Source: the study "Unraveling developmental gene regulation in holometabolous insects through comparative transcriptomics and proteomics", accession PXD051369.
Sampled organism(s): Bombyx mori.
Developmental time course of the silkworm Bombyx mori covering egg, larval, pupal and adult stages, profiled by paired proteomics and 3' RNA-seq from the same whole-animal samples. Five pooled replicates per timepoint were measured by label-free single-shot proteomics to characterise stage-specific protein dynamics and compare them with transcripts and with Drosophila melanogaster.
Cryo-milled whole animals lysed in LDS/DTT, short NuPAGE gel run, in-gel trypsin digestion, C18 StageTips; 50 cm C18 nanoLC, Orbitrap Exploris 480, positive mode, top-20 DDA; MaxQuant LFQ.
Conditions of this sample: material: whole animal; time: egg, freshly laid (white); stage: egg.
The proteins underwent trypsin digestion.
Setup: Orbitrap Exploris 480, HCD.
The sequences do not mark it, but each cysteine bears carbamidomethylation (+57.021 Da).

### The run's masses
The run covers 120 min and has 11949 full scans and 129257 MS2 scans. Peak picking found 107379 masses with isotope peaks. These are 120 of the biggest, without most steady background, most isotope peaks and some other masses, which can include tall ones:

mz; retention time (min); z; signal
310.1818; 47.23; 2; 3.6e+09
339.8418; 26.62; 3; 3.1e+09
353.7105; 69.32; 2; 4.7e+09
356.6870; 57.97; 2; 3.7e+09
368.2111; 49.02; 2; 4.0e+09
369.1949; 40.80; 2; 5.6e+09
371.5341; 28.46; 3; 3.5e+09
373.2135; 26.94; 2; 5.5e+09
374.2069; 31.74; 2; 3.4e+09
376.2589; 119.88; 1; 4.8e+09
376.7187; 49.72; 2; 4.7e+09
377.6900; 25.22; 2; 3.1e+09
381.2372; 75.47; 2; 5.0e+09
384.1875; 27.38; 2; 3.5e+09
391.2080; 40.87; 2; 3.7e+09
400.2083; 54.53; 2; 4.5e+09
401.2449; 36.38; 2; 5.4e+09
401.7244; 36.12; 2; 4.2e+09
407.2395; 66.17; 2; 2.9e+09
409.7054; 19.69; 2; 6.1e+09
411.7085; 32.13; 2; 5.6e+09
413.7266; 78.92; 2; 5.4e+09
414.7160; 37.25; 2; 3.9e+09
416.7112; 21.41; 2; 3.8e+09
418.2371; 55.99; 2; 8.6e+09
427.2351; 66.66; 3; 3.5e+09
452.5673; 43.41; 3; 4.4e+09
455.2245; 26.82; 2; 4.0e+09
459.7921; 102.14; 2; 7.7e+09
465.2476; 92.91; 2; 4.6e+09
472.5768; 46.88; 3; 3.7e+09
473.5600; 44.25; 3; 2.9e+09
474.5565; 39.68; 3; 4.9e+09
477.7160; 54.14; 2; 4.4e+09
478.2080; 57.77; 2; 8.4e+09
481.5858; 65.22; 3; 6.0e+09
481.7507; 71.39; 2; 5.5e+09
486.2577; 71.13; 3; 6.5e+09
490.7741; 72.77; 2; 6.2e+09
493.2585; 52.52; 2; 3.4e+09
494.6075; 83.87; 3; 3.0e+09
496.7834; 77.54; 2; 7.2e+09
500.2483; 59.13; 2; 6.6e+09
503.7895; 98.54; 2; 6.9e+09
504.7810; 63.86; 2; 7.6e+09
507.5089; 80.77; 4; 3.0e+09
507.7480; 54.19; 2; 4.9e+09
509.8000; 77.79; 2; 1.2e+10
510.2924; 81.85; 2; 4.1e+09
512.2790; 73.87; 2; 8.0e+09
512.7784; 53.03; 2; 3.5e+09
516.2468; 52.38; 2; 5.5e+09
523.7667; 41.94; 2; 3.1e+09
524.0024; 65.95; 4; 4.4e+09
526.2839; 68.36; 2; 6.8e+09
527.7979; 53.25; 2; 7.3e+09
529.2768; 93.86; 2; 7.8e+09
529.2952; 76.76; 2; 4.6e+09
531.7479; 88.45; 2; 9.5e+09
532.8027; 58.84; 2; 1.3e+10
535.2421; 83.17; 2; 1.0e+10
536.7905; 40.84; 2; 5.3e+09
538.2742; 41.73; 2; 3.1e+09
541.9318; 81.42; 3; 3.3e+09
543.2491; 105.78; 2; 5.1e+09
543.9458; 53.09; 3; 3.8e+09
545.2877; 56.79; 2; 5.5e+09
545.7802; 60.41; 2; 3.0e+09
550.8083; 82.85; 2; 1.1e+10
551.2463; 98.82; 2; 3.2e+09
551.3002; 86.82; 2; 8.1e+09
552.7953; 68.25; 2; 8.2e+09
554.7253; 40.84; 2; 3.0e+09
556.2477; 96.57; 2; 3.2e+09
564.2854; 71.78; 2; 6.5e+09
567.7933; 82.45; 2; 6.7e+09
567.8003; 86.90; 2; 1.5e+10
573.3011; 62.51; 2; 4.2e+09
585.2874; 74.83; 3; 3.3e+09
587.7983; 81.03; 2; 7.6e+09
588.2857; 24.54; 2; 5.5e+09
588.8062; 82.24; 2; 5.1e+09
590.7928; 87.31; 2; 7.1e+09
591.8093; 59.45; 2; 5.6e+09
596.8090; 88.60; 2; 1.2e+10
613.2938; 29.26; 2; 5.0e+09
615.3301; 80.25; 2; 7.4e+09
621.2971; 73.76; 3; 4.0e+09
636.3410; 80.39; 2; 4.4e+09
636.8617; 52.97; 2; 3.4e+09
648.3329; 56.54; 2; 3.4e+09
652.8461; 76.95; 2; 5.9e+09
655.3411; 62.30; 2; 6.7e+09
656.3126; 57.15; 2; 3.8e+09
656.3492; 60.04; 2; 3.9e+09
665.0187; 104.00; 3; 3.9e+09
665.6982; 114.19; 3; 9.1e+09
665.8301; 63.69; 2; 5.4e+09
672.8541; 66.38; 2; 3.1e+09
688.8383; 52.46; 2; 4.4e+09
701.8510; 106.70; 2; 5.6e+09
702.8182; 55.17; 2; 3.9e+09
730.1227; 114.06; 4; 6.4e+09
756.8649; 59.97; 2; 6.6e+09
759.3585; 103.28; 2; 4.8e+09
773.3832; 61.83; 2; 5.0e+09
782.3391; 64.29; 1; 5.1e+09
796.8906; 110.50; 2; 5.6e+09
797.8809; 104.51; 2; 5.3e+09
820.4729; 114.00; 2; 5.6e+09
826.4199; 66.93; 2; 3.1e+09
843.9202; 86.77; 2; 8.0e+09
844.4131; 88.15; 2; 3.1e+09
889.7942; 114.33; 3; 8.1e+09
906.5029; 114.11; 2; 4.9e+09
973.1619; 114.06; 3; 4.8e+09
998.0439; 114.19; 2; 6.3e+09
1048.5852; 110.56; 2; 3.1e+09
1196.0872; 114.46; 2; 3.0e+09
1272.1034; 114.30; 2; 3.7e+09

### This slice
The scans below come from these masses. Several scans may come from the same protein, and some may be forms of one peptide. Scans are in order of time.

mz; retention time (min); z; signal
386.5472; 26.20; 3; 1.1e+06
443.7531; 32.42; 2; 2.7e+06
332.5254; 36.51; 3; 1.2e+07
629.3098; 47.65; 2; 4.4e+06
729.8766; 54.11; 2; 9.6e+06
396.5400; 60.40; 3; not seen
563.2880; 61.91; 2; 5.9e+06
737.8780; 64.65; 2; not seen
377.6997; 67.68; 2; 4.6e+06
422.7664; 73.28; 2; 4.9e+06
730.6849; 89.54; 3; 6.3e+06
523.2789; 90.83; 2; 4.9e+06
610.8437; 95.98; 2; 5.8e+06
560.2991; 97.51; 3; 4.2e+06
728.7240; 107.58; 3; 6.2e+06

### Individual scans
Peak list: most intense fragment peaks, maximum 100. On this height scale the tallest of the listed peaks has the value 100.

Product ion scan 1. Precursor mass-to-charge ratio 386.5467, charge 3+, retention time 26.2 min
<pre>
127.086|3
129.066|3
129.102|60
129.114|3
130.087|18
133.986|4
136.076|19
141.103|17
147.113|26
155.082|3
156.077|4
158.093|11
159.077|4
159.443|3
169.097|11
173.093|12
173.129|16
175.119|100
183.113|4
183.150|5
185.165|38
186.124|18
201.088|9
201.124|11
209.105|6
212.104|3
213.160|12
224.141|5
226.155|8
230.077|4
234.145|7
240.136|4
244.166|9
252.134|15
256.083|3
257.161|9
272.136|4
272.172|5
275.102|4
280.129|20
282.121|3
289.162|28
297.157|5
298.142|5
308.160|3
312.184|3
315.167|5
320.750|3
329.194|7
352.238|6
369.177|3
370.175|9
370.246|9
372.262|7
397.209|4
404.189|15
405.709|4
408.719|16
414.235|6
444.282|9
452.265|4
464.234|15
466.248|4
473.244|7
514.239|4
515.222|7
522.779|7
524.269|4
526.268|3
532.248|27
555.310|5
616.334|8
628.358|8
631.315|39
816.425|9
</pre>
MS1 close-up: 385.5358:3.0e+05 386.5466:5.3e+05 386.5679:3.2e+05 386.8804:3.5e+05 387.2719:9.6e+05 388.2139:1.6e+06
Putative peptide: no confident match

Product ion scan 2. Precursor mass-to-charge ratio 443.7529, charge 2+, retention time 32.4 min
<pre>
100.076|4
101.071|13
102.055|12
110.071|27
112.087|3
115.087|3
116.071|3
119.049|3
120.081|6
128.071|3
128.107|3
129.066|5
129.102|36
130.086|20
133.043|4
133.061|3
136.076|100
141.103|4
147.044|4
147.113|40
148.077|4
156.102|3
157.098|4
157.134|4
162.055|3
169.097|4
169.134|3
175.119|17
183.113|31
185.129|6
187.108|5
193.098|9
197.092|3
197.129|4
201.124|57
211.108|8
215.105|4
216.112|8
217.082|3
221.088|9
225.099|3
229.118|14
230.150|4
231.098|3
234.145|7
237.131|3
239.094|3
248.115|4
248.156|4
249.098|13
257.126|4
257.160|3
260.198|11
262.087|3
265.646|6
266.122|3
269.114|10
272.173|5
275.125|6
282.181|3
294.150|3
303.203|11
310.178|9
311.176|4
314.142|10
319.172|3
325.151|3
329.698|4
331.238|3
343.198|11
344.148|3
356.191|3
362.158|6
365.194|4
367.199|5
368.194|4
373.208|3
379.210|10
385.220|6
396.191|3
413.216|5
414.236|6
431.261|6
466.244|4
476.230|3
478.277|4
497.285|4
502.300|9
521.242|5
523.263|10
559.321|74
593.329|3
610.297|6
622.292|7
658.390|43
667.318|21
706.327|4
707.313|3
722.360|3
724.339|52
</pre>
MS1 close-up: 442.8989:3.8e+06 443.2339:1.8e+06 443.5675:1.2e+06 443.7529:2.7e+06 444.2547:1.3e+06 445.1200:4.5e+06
Putative peptide: EVVGAQGVK
ID confidence: firm, 99%
From: Eukaryotic translation initiation factor 5B (A0A8R1WID9)
Annotated peaks: 559.321: y6, 201.124: a2, 658.390: y7, 147.113: y1, 129.102: y1-H2O, 130.086: y1-NH3, 229.118: b2, 101.071: immonium Q, 102.055: a1, 303.203: y3, 502.300: y5, 310.178: b3-H2O, 211.108: b2-H2O, 414.236: y4-NH3, 431.261: y4, 367.199: b4-H2O, 257.126: internal-GAQ, 329.698: y7++, 356.191: internal-VGAQ
Likely interfering peptide: YGGSGFGSR (2+), giving 175.119: y1, 319.172: y3, 466.244: y4, 523.263: y5, 610.297: y6, 667.318: y7, 724.339: y8

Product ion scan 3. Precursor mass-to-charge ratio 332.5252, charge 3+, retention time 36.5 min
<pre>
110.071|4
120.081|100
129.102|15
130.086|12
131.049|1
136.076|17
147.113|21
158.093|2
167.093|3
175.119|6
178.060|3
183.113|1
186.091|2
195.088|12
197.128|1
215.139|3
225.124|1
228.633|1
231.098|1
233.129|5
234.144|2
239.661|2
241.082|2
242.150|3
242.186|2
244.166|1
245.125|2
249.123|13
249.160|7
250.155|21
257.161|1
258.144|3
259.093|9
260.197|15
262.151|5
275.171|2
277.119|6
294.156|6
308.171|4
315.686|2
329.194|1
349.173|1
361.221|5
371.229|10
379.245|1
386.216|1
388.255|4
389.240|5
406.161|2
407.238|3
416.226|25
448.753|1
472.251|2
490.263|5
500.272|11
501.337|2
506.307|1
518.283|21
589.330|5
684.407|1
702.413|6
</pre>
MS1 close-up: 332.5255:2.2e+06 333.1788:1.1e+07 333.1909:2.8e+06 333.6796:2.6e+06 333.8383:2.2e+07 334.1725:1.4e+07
Putative peptide: VGHIVEVSR
ID confidence: firm, 99%
From: Tyrosine--tRNA ligase (A0A8R2M539)
Annotated peaks: 129.102: a2, 294.156: b3, 702.413: y6, 175.119: y1, 589.330: y5, 490.263: y4, 262.151: y2, 361.221: y3, 110.071: immonium H, 407.238: b4, 245.125: y2-NH3, 472.251: y4-H2O, 158.093: y1-NH3, 379.245: a4, 684.407: y6-H2O, 448.753: y8++, 506.307: b5

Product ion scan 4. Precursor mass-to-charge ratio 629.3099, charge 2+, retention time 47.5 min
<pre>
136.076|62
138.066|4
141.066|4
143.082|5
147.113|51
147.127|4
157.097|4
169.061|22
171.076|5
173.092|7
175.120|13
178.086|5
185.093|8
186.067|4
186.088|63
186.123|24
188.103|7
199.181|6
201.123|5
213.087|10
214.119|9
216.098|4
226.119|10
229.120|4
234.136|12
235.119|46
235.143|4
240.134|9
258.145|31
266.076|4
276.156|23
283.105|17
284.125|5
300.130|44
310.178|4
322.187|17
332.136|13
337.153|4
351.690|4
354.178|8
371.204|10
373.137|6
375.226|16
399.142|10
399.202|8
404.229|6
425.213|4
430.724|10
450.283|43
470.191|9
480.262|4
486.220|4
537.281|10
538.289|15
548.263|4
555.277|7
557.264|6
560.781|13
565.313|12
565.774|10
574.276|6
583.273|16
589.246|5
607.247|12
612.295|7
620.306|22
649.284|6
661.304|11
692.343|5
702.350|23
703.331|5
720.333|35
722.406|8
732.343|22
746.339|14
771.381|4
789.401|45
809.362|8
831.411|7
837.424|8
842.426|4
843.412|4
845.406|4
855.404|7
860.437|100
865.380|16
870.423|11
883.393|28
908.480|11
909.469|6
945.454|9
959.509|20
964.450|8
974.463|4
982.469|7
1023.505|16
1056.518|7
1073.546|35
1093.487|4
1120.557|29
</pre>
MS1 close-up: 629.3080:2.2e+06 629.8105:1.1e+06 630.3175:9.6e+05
Putative peptide: HPDADALYVEK
ID confidence: firm, 99%
From: Tyrosine--tRNA ligase (A0A8R2M539)
Annotated peaks: 136.076: immonium Y, 147.113: y1, 235.119: b2, 720.333: b7, 258.145: y2-H2O, 1120.557: y10, 883.393: b8, 276.156: y2, 620.306: precursor-H2O++, 1023.505: y9, 375.226: y3, 865.380: b8-H2O, 583.273: internal-PDADAL, 538.289: y4, 332.136: b3-H2O, 560.781: y10++, 607.247: b6, 908.480: y8, 470.191: internal-PDADA, 964.450: b9-H2O, 837.424: y7, 722.406: y6, 855.404: a8, 982.469: b9, 373.137: internal-DADA, 692.343: a7, 284.125: internal-PDA, 589.246: b6-H2O, 1093.487: b10-H2O

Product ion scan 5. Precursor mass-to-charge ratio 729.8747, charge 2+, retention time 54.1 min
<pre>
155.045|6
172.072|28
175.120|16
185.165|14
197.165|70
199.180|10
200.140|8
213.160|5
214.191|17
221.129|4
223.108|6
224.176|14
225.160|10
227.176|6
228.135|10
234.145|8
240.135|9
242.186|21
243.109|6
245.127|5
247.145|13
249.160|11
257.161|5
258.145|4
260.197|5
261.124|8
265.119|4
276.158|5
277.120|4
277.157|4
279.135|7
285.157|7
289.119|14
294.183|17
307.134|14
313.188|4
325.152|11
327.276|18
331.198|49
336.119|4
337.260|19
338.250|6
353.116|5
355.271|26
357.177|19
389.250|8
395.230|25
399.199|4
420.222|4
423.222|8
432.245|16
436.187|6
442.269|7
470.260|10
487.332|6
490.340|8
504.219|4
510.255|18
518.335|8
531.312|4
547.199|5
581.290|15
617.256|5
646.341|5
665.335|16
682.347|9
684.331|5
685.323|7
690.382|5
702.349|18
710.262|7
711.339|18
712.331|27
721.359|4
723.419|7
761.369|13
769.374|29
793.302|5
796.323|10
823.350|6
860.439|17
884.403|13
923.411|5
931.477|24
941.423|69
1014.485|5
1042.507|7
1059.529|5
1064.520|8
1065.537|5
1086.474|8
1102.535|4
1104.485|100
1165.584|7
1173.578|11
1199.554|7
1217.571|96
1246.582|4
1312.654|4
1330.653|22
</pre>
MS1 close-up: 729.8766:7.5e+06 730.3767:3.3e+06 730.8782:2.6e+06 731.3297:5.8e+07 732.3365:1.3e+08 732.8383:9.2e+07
Putative peptide: GNINQAVDDVTPSK as its M+1 isotope
ID confidence: good, 90%
From: Tyrosine--tRNA ligase (A0A8R2M539)
Annotated peaks: 331.198: y3, 172.072: b2, 931.477: y9, 860.439: y8, 432.245: y4, 761.369: y7, 1173.578: y11, 234.145: y2, 285.157: b3, 1042.507: y10-NH3, 155.045: b2-NH3, 1059.529: y10, 646.341: y6, 257.161: a3, 531.312: y5, 399.199: b4, 313.188: y3-H2O

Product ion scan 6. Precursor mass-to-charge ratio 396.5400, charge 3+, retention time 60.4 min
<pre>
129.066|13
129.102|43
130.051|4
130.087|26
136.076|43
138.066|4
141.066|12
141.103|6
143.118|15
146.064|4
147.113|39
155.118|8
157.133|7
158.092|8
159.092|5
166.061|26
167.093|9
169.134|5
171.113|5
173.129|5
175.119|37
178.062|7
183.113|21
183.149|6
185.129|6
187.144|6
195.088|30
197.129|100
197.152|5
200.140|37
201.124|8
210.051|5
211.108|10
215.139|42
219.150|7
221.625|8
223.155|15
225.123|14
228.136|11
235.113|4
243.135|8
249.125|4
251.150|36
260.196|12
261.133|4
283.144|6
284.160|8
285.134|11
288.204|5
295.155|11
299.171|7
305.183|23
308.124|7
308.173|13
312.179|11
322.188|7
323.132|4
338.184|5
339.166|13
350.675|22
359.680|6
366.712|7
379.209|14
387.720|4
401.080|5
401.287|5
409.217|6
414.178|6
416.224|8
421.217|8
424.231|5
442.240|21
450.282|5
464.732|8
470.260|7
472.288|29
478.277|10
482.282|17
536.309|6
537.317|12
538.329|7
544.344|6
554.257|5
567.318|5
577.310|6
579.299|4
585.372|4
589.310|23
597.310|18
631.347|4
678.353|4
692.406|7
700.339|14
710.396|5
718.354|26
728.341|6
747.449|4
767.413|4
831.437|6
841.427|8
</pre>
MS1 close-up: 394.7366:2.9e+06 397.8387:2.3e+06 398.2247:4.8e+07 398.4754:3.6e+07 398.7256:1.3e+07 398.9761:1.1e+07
Putative peptide: ELNLEFHGTK
ID confidence: firm, 99%
From: Scavenger receptor class B member 1 (101740730, A0A8R2QS78)
Annotated peaks: 129.102: y1-H2O, 215.139: a2, 147.113: y1, 718.354: y6, 130.087: y1-NH3, 589.310: y5, 305.183: y3, 350.675: y6-H2O++, 442.240: y4, 225.123: b2-H2O, 700.339: y6-H2O, 339.166: b3-H2O, 295.155: y5++, 416.224: y7++, 464.732: y8-NH3++, 243.135: b2, 221.625: y4++, 470.260: b4, 414.178: internal-EFH, 831.437: y7, 359.680: y6++, 424.231: y4-H2O

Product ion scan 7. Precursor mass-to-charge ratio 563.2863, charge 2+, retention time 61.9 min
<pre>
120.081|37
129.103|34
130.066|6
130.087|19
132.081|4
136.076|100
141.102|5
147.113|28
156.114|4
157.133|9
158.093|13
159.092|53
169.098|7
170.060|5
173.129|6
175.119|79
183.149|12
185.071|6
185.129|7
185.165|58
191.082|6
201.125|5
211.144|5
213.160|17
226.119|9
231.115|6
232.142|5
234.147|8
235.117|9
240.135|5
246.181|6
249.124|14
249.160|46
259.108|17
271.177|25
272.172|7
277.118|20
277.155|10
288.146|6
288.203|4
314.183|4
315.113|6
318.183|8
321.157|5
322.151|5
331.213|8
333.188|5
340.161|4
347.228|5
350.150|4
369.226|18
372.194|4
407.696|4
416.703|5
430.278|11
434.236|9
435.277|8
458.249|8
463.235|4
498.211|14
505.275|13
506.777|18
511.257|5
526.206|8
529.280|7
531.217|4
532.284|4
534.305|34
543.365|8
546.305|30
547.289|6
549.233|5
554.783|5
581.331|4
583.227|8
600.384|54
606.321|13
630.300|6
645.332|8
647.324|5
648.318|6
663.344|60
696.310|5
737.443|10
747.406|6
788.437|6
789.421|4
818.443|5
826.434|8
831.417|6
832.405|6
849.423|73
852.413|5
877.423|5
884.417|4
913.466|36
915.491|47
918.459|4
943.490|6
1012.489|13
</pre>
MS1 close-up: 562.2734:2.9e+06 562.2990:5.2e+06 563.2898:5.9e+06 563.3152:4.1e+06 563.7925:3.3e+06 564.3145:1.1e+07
Putative peptide: IYWGTATTGR
ID confidence: firm, 99%
From: Tyrosine--tRNA ligase (A0A8R2M539)
Annotated peaks: 136.076: immonium Y, 175.119: y1, 849.423: y8, 663.344: y7, 159.092: immonium W, 249.160: a2, 1012.489: y9, 158.093: y1-NH3, 505.275: y5, 606.321: y6, 277.155: b2, 434.236: y4, 645.332: y7-H2O, 832.405: y8-NH3, 831.417: y8-H2O, 416.703: y8-NH3++, 232.142: y2, 333.188: y3, 463.235: b3

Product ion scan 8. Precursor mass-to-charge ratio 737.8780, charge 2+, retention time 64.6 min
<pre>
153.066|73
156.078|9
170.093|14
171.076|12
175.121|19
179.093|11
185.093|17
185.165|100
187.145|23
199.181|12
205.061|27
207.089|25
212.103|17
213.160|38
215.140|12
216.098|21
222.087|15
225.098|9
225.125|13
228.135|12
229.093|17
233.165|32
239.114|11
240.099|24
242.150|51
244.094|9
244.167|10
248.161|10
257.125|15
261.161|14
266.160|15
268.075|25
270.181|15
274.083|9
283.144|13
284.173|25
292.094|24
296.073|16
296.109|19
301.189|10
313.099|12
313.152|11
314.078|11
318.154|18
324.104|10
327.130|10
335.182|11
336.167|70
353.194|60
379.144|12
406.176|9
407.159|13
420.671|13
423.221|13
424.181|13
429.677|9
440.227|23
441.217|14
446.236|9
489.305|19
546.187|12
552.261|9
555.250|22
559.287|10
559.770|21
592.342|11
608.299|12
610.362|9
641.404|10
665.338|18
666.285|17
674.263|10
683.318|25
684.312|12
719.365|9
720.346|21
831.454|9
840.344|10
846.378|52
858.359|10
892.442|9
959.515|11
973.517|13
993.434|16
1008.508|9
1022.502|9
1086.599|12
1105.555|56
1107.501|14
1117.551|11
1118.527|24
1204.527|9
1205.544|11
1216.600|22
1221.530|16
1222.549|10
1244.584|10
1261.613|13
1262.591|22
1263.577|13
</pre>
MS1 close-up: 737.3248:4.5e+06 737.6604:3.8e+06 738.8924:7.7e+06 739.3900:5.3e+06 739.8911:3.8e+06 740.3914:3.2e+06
Putative peptide: LQQPNTQLEFEK
ID confidence: good, 90%
From: Eukaryotic translation initiation factor 5B (A0A8R1WID9)
Annotated peaks: 1105.555: y9, 242.150: b2, 1216.600: y10-NH3, 665.338: y5, 225.125: b2-NH3, 423.221: y3, 608.299: y10-H2O++, 552.261: y4, 1008.508: y8

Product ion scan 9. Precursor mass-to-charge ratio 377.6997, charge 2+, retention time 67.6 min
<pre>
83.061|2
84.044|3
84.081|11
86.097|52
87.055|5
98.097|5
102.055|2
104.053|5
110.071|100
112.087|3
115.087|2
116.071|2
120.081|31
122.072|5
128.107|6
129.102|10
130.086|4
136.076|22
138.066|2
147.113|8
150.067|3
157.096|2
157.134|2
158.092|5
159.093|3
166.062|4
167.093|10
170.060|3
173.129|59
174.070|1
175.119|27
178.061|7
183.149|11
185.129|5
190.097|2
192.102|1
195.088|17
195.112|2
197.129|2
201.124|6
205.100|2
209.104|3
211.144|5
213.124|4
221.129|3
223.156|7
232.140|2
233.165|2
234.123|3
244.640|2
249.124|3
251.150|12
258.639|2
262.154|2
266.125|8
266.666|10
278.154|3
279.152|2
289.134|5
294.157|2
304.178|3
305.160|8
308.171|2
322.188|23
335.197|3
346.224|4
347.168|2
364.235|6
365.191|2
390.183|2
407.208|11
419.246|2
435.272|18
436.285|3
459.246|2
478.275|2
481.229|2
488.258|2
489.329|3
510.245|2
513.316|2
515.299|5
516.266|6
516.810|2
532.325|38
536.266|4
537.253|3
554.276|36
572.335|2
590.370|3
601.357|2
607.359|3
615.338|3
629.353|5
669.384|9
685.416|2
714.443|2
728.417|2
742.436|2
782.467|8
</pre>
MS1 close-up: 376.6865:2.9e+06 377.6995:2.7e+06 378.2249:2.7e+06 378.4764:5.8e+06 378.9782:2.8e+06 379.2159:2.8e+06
Putative peptide: unknown

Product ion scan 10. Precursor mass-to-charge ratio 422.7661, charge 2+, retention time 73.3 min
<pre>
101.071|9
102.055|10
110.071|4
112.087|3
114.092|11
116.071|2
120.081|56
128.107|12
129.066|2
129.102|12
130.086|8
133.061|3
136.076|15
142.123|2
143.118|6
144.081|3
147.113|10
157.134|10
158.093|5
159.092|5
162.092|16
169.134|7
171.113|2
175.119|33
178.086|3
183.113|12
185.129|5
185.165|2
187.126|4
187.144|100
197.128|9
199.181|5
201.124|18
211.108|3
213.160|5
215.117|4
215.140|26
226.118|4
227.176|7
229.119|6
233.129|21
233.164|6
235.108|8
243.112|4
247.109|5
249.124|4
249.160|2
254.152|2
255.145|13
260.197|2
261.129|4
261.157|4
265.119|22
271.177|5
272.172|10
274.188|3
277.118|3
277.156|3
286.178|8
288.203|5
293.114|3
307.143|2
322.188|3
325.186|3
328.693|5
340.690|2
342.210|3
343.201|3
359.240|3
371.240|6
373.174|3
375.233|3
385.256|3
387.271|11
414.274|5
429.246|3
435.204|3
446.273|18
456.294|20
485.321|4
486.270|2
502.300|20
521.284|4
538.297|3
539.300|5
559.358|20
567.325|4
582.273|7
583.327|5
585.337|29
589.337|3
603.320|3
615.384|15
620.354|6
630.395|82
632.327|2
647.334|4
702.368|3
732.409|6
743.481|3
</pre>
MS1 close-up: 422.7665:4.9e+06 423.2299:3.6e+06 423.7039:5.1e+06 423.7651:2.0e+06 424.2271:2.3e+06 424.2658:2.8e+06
Putative peptide: TLALSALR
ID confidence: firm, 99%
From: Outer kinetochore Nuf2 (NUF2, A0A1W7HDD0)
Annotated peaks: 187.144: a2, 630.395: y6, 175.119: y1, 215.140: b2, 559.358: y5, 446.273: y4, 197.128: b2-H2O, 286.178: b3, 271.177: y2-NH3, 158.093: y1-NH3, 288.203: y2, 112.087: immonium R-NH3, 343.201: internal-ALSA, 359.240: y3, 743.481: y7, 429.246: y4-NH3

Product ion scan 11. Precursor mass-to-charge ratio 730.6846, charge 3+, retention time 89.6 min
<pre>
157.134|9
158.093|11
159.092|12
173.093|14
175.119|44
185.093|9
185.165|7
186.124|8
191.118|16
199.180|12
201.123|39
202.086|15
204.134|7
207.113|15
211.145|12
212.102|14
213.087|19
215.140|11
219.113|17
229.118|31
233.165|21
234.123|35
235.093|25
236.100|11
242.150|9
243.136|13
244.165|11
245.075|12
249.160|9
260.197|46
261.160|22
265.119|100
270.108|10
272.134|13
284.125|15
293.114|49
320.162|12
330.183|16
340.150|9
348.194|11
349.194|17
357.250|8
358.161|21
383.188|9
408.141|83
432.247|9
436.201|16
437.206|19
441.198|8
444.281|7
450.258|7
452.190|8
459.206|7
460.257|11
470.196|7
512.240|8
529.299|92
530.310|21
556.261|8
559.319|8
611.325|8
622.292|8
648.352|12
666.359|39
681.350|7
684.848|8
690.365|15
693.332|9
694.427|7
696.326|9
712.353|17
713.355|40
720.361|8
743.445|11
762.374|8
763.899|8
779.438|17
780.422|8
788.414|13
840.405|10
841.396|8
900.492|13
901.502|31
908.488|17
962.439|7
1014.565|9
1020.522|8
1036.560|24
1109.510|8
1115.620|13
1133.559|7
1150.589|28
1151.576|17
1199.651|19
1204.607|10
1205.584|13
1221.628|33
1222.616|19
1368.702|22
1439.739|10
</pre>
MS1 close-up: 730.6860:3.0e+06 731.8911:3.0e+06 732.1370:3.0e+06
Putative peptide: YEDLETAFANQEIHPGDLK
ID confidence: firm, 99%
From: Tyrosine--tRNA ligase (A0A8R2M539)
Annotated peaks: 265.119: a2, 529.299: y5, 408.141: b3, 293.114: b2, 260.197: y2, 666.359: y6, 1221.628: y11, 1150.589: y10, 1036.560: y9, 1368.702: y12, 358.161: internal-EDL, 779.438: y7, 908.488: y8, 648.352: y6-H2O, 320.162: internal-TAF, 1439.739: y13, 270.108: internal-PGD, 1204.607: y11-NH3, 432.247: y4, 340.150: internal-EDL-H2O, 611.325: y11++, 684.848: y12++, 720.361: y13++, 762.374: y14-NH3++, 1133.559: y10-NH3

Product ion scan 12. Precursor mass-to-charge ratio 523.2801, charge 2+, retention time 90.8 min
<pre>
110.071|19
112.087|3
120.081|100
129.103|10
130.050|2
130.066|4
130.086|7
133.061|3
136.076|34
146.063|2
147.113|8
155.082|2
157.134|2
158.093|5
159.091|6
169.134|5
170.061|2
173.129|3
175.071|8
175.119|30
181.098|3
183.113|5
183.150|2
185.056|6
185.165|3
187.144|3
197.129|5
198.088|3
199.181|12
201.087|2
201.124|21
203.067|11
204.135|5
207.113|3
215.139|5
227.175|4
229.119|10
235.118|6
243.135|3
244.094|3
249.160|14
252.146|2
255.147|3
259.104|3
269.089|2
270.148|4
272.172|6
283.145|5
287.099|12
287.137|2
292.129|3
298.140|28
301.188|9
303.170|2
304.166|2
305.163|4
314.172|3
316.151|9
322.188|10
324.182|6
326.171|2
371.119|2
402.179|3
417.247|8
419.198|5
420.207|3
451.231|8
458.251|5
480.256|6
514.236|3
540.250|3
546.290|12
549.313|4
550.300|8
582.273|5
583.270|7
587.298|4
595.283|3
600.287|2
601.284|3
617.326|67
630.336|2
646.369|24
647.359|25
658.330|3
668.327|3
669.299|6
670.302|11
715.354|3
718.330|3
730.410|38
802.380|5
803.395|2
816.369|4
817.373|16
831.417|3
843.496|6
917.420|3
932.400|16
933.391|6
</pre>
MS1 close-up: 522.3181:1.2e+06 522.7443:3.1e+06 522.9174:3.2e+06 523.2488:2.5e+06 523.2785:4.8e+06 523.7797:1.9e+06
Putative peptide: DSLIAELER
ID confidence: firm, 99%
From: Outer kinetochore Nuf2 (NUF2, A0A1W7HDD0)
Annotated peaks: 617.326: y5, 730.410: y6, 175.119: y1, 298.140: b3-H2O, 546.290: y4, 203.067: b2, 316.151: b3, 417.247: y3, 175.071: a2, 185.056: b2-H2O, 843.496: y7, 158.093: y1-NH3, 314.172: internal-IAE, 112.087: immonium R-NH3, 304.166: y2, 287.137: y2-NH3

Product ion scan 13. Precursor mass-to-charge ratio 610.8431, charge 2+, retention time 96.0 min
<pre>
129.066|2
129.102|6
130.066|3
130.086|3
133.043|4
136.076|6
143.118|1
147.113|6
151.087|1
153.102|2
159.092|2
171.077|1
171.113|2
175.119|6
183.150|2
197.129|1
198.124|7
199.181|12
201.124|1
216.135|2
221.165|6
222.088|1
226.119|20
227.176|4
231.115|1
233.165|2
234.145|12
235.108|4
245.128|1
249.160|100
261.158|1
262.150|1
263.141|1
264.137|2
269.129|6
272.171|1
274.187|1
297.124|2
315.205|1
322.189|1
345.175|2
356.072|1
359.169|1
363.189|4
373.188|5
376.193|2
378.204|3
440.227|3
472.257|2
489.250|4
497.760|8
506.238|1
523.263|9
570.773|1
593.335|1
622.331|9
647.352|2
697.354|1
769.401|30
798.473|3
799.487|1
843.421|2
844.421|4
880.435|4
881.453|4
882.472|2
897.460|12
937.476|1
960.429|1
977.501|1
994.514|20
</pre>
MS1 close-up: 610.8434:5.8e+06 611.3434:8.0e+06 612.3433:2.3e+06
Putative peptide: ILPQFVFNSR
ID confidence: firm, 99%
From: Eukaryotic translation initiation factor 5B (A0A8R1WID9)
Annotated peaks: 769.401: y6, 994.514: y8, 897.460: y7, 199.181: a2, 523.263: y4, 622.331: y5, 497.760: y8++, 175.119: y1, 373.188: internal-PQF, 489.250: y8-NH3++, 880.435: y7-NH3, 227.176: b2, 440.227: y7-H2O++, 376.193: y3, 472.257: internal-PQFV, 262.150: y2, 359.169: y3-NH3, 245.128: y2-NH3, 506.238: y4-NH3

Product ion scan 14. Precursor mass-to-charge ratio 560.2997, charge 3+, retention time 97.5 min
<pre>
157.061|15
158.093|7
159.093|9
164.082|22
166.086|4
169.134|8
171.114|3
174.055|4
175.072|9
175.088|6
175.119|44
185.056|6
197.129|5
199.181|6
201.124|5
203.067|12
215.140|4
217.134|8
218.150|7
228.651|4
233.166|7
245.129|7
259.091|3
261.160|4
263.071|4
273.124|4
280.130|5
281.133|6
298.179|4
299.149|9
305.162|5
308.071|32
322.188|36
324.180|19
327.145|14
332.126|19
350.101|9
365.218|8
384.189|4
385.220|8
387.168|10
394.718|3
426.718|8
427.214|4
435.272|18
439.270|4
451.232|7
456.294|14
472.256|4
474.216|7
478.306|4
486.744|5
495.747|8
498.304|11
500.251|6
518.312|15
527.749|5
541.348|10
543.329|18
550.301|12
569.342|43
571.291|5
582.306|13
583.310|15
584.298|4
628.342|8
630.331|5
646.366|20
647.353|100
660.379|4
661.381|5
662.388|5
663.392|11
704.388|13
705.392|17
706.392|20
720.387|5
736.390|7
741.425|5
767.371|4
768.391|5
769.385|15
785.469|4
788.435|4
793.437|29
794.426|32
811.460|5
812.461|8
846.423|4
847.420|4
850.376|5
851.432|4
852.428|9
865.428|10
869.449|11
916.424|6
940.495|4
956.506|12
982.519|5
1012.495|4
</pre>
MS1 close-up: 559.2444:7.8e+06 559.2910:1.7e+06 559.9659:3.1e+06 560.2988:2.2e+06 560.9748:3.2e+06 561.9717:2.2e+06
Putative peptide: LRDIAPFEEELFAK as its M+1 isotope
ID confidence: good, 90%
From: Outer kinetochore Nuf2 (NUF2, A0A1W7HDD0)
Annotated peaks: 569.342: b5, 498.304: b4, 541.348: a5, 865.428: y7, 365.218: y3, 385.220: b3, 736.390: y6, 218.150: y2, 201.124: y2-NH3, 478.306: y4, 1012.495: y8, 847.420: y7-H2O

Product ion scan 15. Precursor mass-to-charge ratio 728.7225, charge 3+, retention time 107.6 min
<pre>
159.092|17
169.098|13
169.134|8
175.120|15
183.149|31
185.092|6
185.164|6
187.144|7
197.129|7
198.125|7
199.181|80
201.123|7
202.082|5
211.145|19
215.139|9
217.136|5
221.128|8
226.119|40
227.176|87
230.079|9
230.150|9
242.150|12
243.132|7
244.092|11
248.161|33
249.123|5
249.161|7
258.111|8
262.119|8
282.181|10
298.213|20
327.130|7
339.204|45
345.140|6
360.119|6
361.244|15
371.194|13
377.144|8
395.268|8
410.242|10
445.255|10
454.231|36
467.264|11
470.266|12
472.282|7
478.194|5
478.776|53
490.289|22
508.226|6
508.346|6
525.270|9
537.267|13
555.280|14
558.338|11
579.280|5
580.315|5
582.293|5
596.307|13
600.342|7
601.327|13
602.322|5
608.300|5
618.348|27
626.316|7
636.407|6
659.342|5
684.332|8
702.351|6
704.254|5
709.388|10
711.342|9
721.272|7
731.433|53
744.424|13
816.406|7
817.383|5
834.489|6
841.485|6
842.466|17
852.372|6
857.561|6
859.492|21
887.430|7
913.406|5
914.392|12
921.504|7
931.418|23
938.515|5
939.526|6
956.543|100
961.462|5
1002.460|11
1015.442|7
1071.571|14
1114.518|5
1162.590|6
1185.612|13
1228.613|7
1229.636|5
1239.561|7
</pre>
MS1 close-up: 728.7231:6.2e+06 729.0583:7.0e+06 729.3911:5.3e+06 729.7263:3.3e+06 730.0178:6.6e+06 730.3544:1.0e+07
Putative peptide: LLAPIQDTFNDPQLQELTK
ID confidence: firm, 99%
From: Tyrosine--tRNA ligase (A0A8R2M539)
Annotated peaks: 956.543: y8, 227.176: b2, 199.181: a2, 478.776: y8++, 731.433: y6, 339.204: internal-PIQ, 226.119: internal-PQ, 454.231: internal-PIQD, 248.161: y2, 183.149: internal-PI-CO, 618.348: y5, 490.289: y4, 859.492: y7, 298.213: b3, 211.145: internal-PI, 842.466: y7-NH3, 361.244: y3, 555.280: internal-PIQDT, 1071.571: y9, 1185.612: y10, 601.327: y5-NH3, 371.194: internal-LQE, 596.307: internal-PQLQE, 169.098: internal-AP, 470.266: y8-NH3++, 242.150: internal-IQ, 467.264: internal-PQLQ, 244.092: internal-QD, 282.181: internal-LAP, 410.242: internal-APIQ, 709.388: internal-PQLQEL, 230.150: y2-H2O, 215.139: internal-LT, 230.079: internal-ND, 377.144: internal-FND, 262.119: internal-FN, 395.268: b4, 221.128: internal-TF-CO, 258.111: internal-QE, 187.144: internal-LT-CO, 197.129: internal-LT-H2O, 600.342: y5-H2O, 198.125: internal-PQ-CO, 243.132: internal-EL, 1228.613: b11, 472.282: y4-H2O, 327.130: internal-NDP, 636.407: b6, 939.526: y8-NH3, 508.346: b5, 345.140: internal-QDT, 841.485: y7-H2O, 702.351: internal-PIQDTF, 478.194: internal-DTFN, 202.082: internal-ND-CO, 249.123: internal-TF

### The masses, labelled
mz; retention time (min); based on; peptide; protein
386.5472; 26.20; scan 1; unknown; -
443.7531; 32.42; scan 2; EVVGAQGVK; Eukaryotic translation initiation factor 5B (A0A8R1WID9)
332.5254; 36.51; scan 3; VGHIVEVSR; Tyrosine--tRNA ligase (A0A8R2M539)
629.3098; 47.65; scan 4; HPDADALYVEK; Tyrosine--tRNA ligase (A0A8R2M539)
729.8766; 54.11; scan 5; GNINQAVDDVTPSK as its M+1 isotope; Tyrosine--tRNA ligase (A0A8R2M539)
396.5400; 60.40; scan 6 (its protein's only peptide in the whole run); ELNLEFHGTK; Scavenger receptor class B member 1 (A0A8R2QS78) (rests on one peptide)
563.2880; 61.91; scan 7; IYWGTATTGR; Tyrosine--tRNA ligase (A0A8R2M539)
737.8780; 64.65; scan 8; LQQPNTQLEFEK; Eukaryotic translation initiation factor 5B (A0A8R1WID9)
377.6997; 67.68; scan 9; unknown; -
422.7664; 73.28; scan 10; TLALSALR; NUF2
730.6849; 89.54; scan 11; YEDLETAFANQEIHPGDLK; Tyrosine--tRNA ligase (A0A8R2M539)
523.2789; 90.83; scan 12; DSLIAELER; NUF2
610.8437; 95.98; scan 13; ILPQFVFNSR; Eukaryotic translation initiation factor 5B (A0A8R1WID9)
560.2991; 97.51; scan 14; LRDIAPFEEELFAK as its M+1 isotope; NUF2
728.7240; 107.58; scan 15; LLAPIQDTFNDPQLQELTK; Tyrosine--tRNA ligase (A0A8R2M539)

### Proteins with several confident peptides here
- Scans 2, 8 and 13: 3 peptides of Eukaryotic translation initiation factor 5B (A0A8R1WID9). These scans cover residues 738-749, 884-892 and 1056-1065 of its 1180 residues.
- Scans 3, 4, 5, 7, 11 and 15: 6 peptides of Tyrosine--tRNA ligase (A0A8R2M539). These scans cover residues 35-44, 292-310, 320-338, 349-362 and 367-386 of its 524 residues.
- Scans 10, 12 and 14: 3 peptides of Outer kinetochore Nuf2 (NUF2, A0A1W7HDD0). These scans cover residues 127-140, 222-230 and 358-365 of its 444 residues.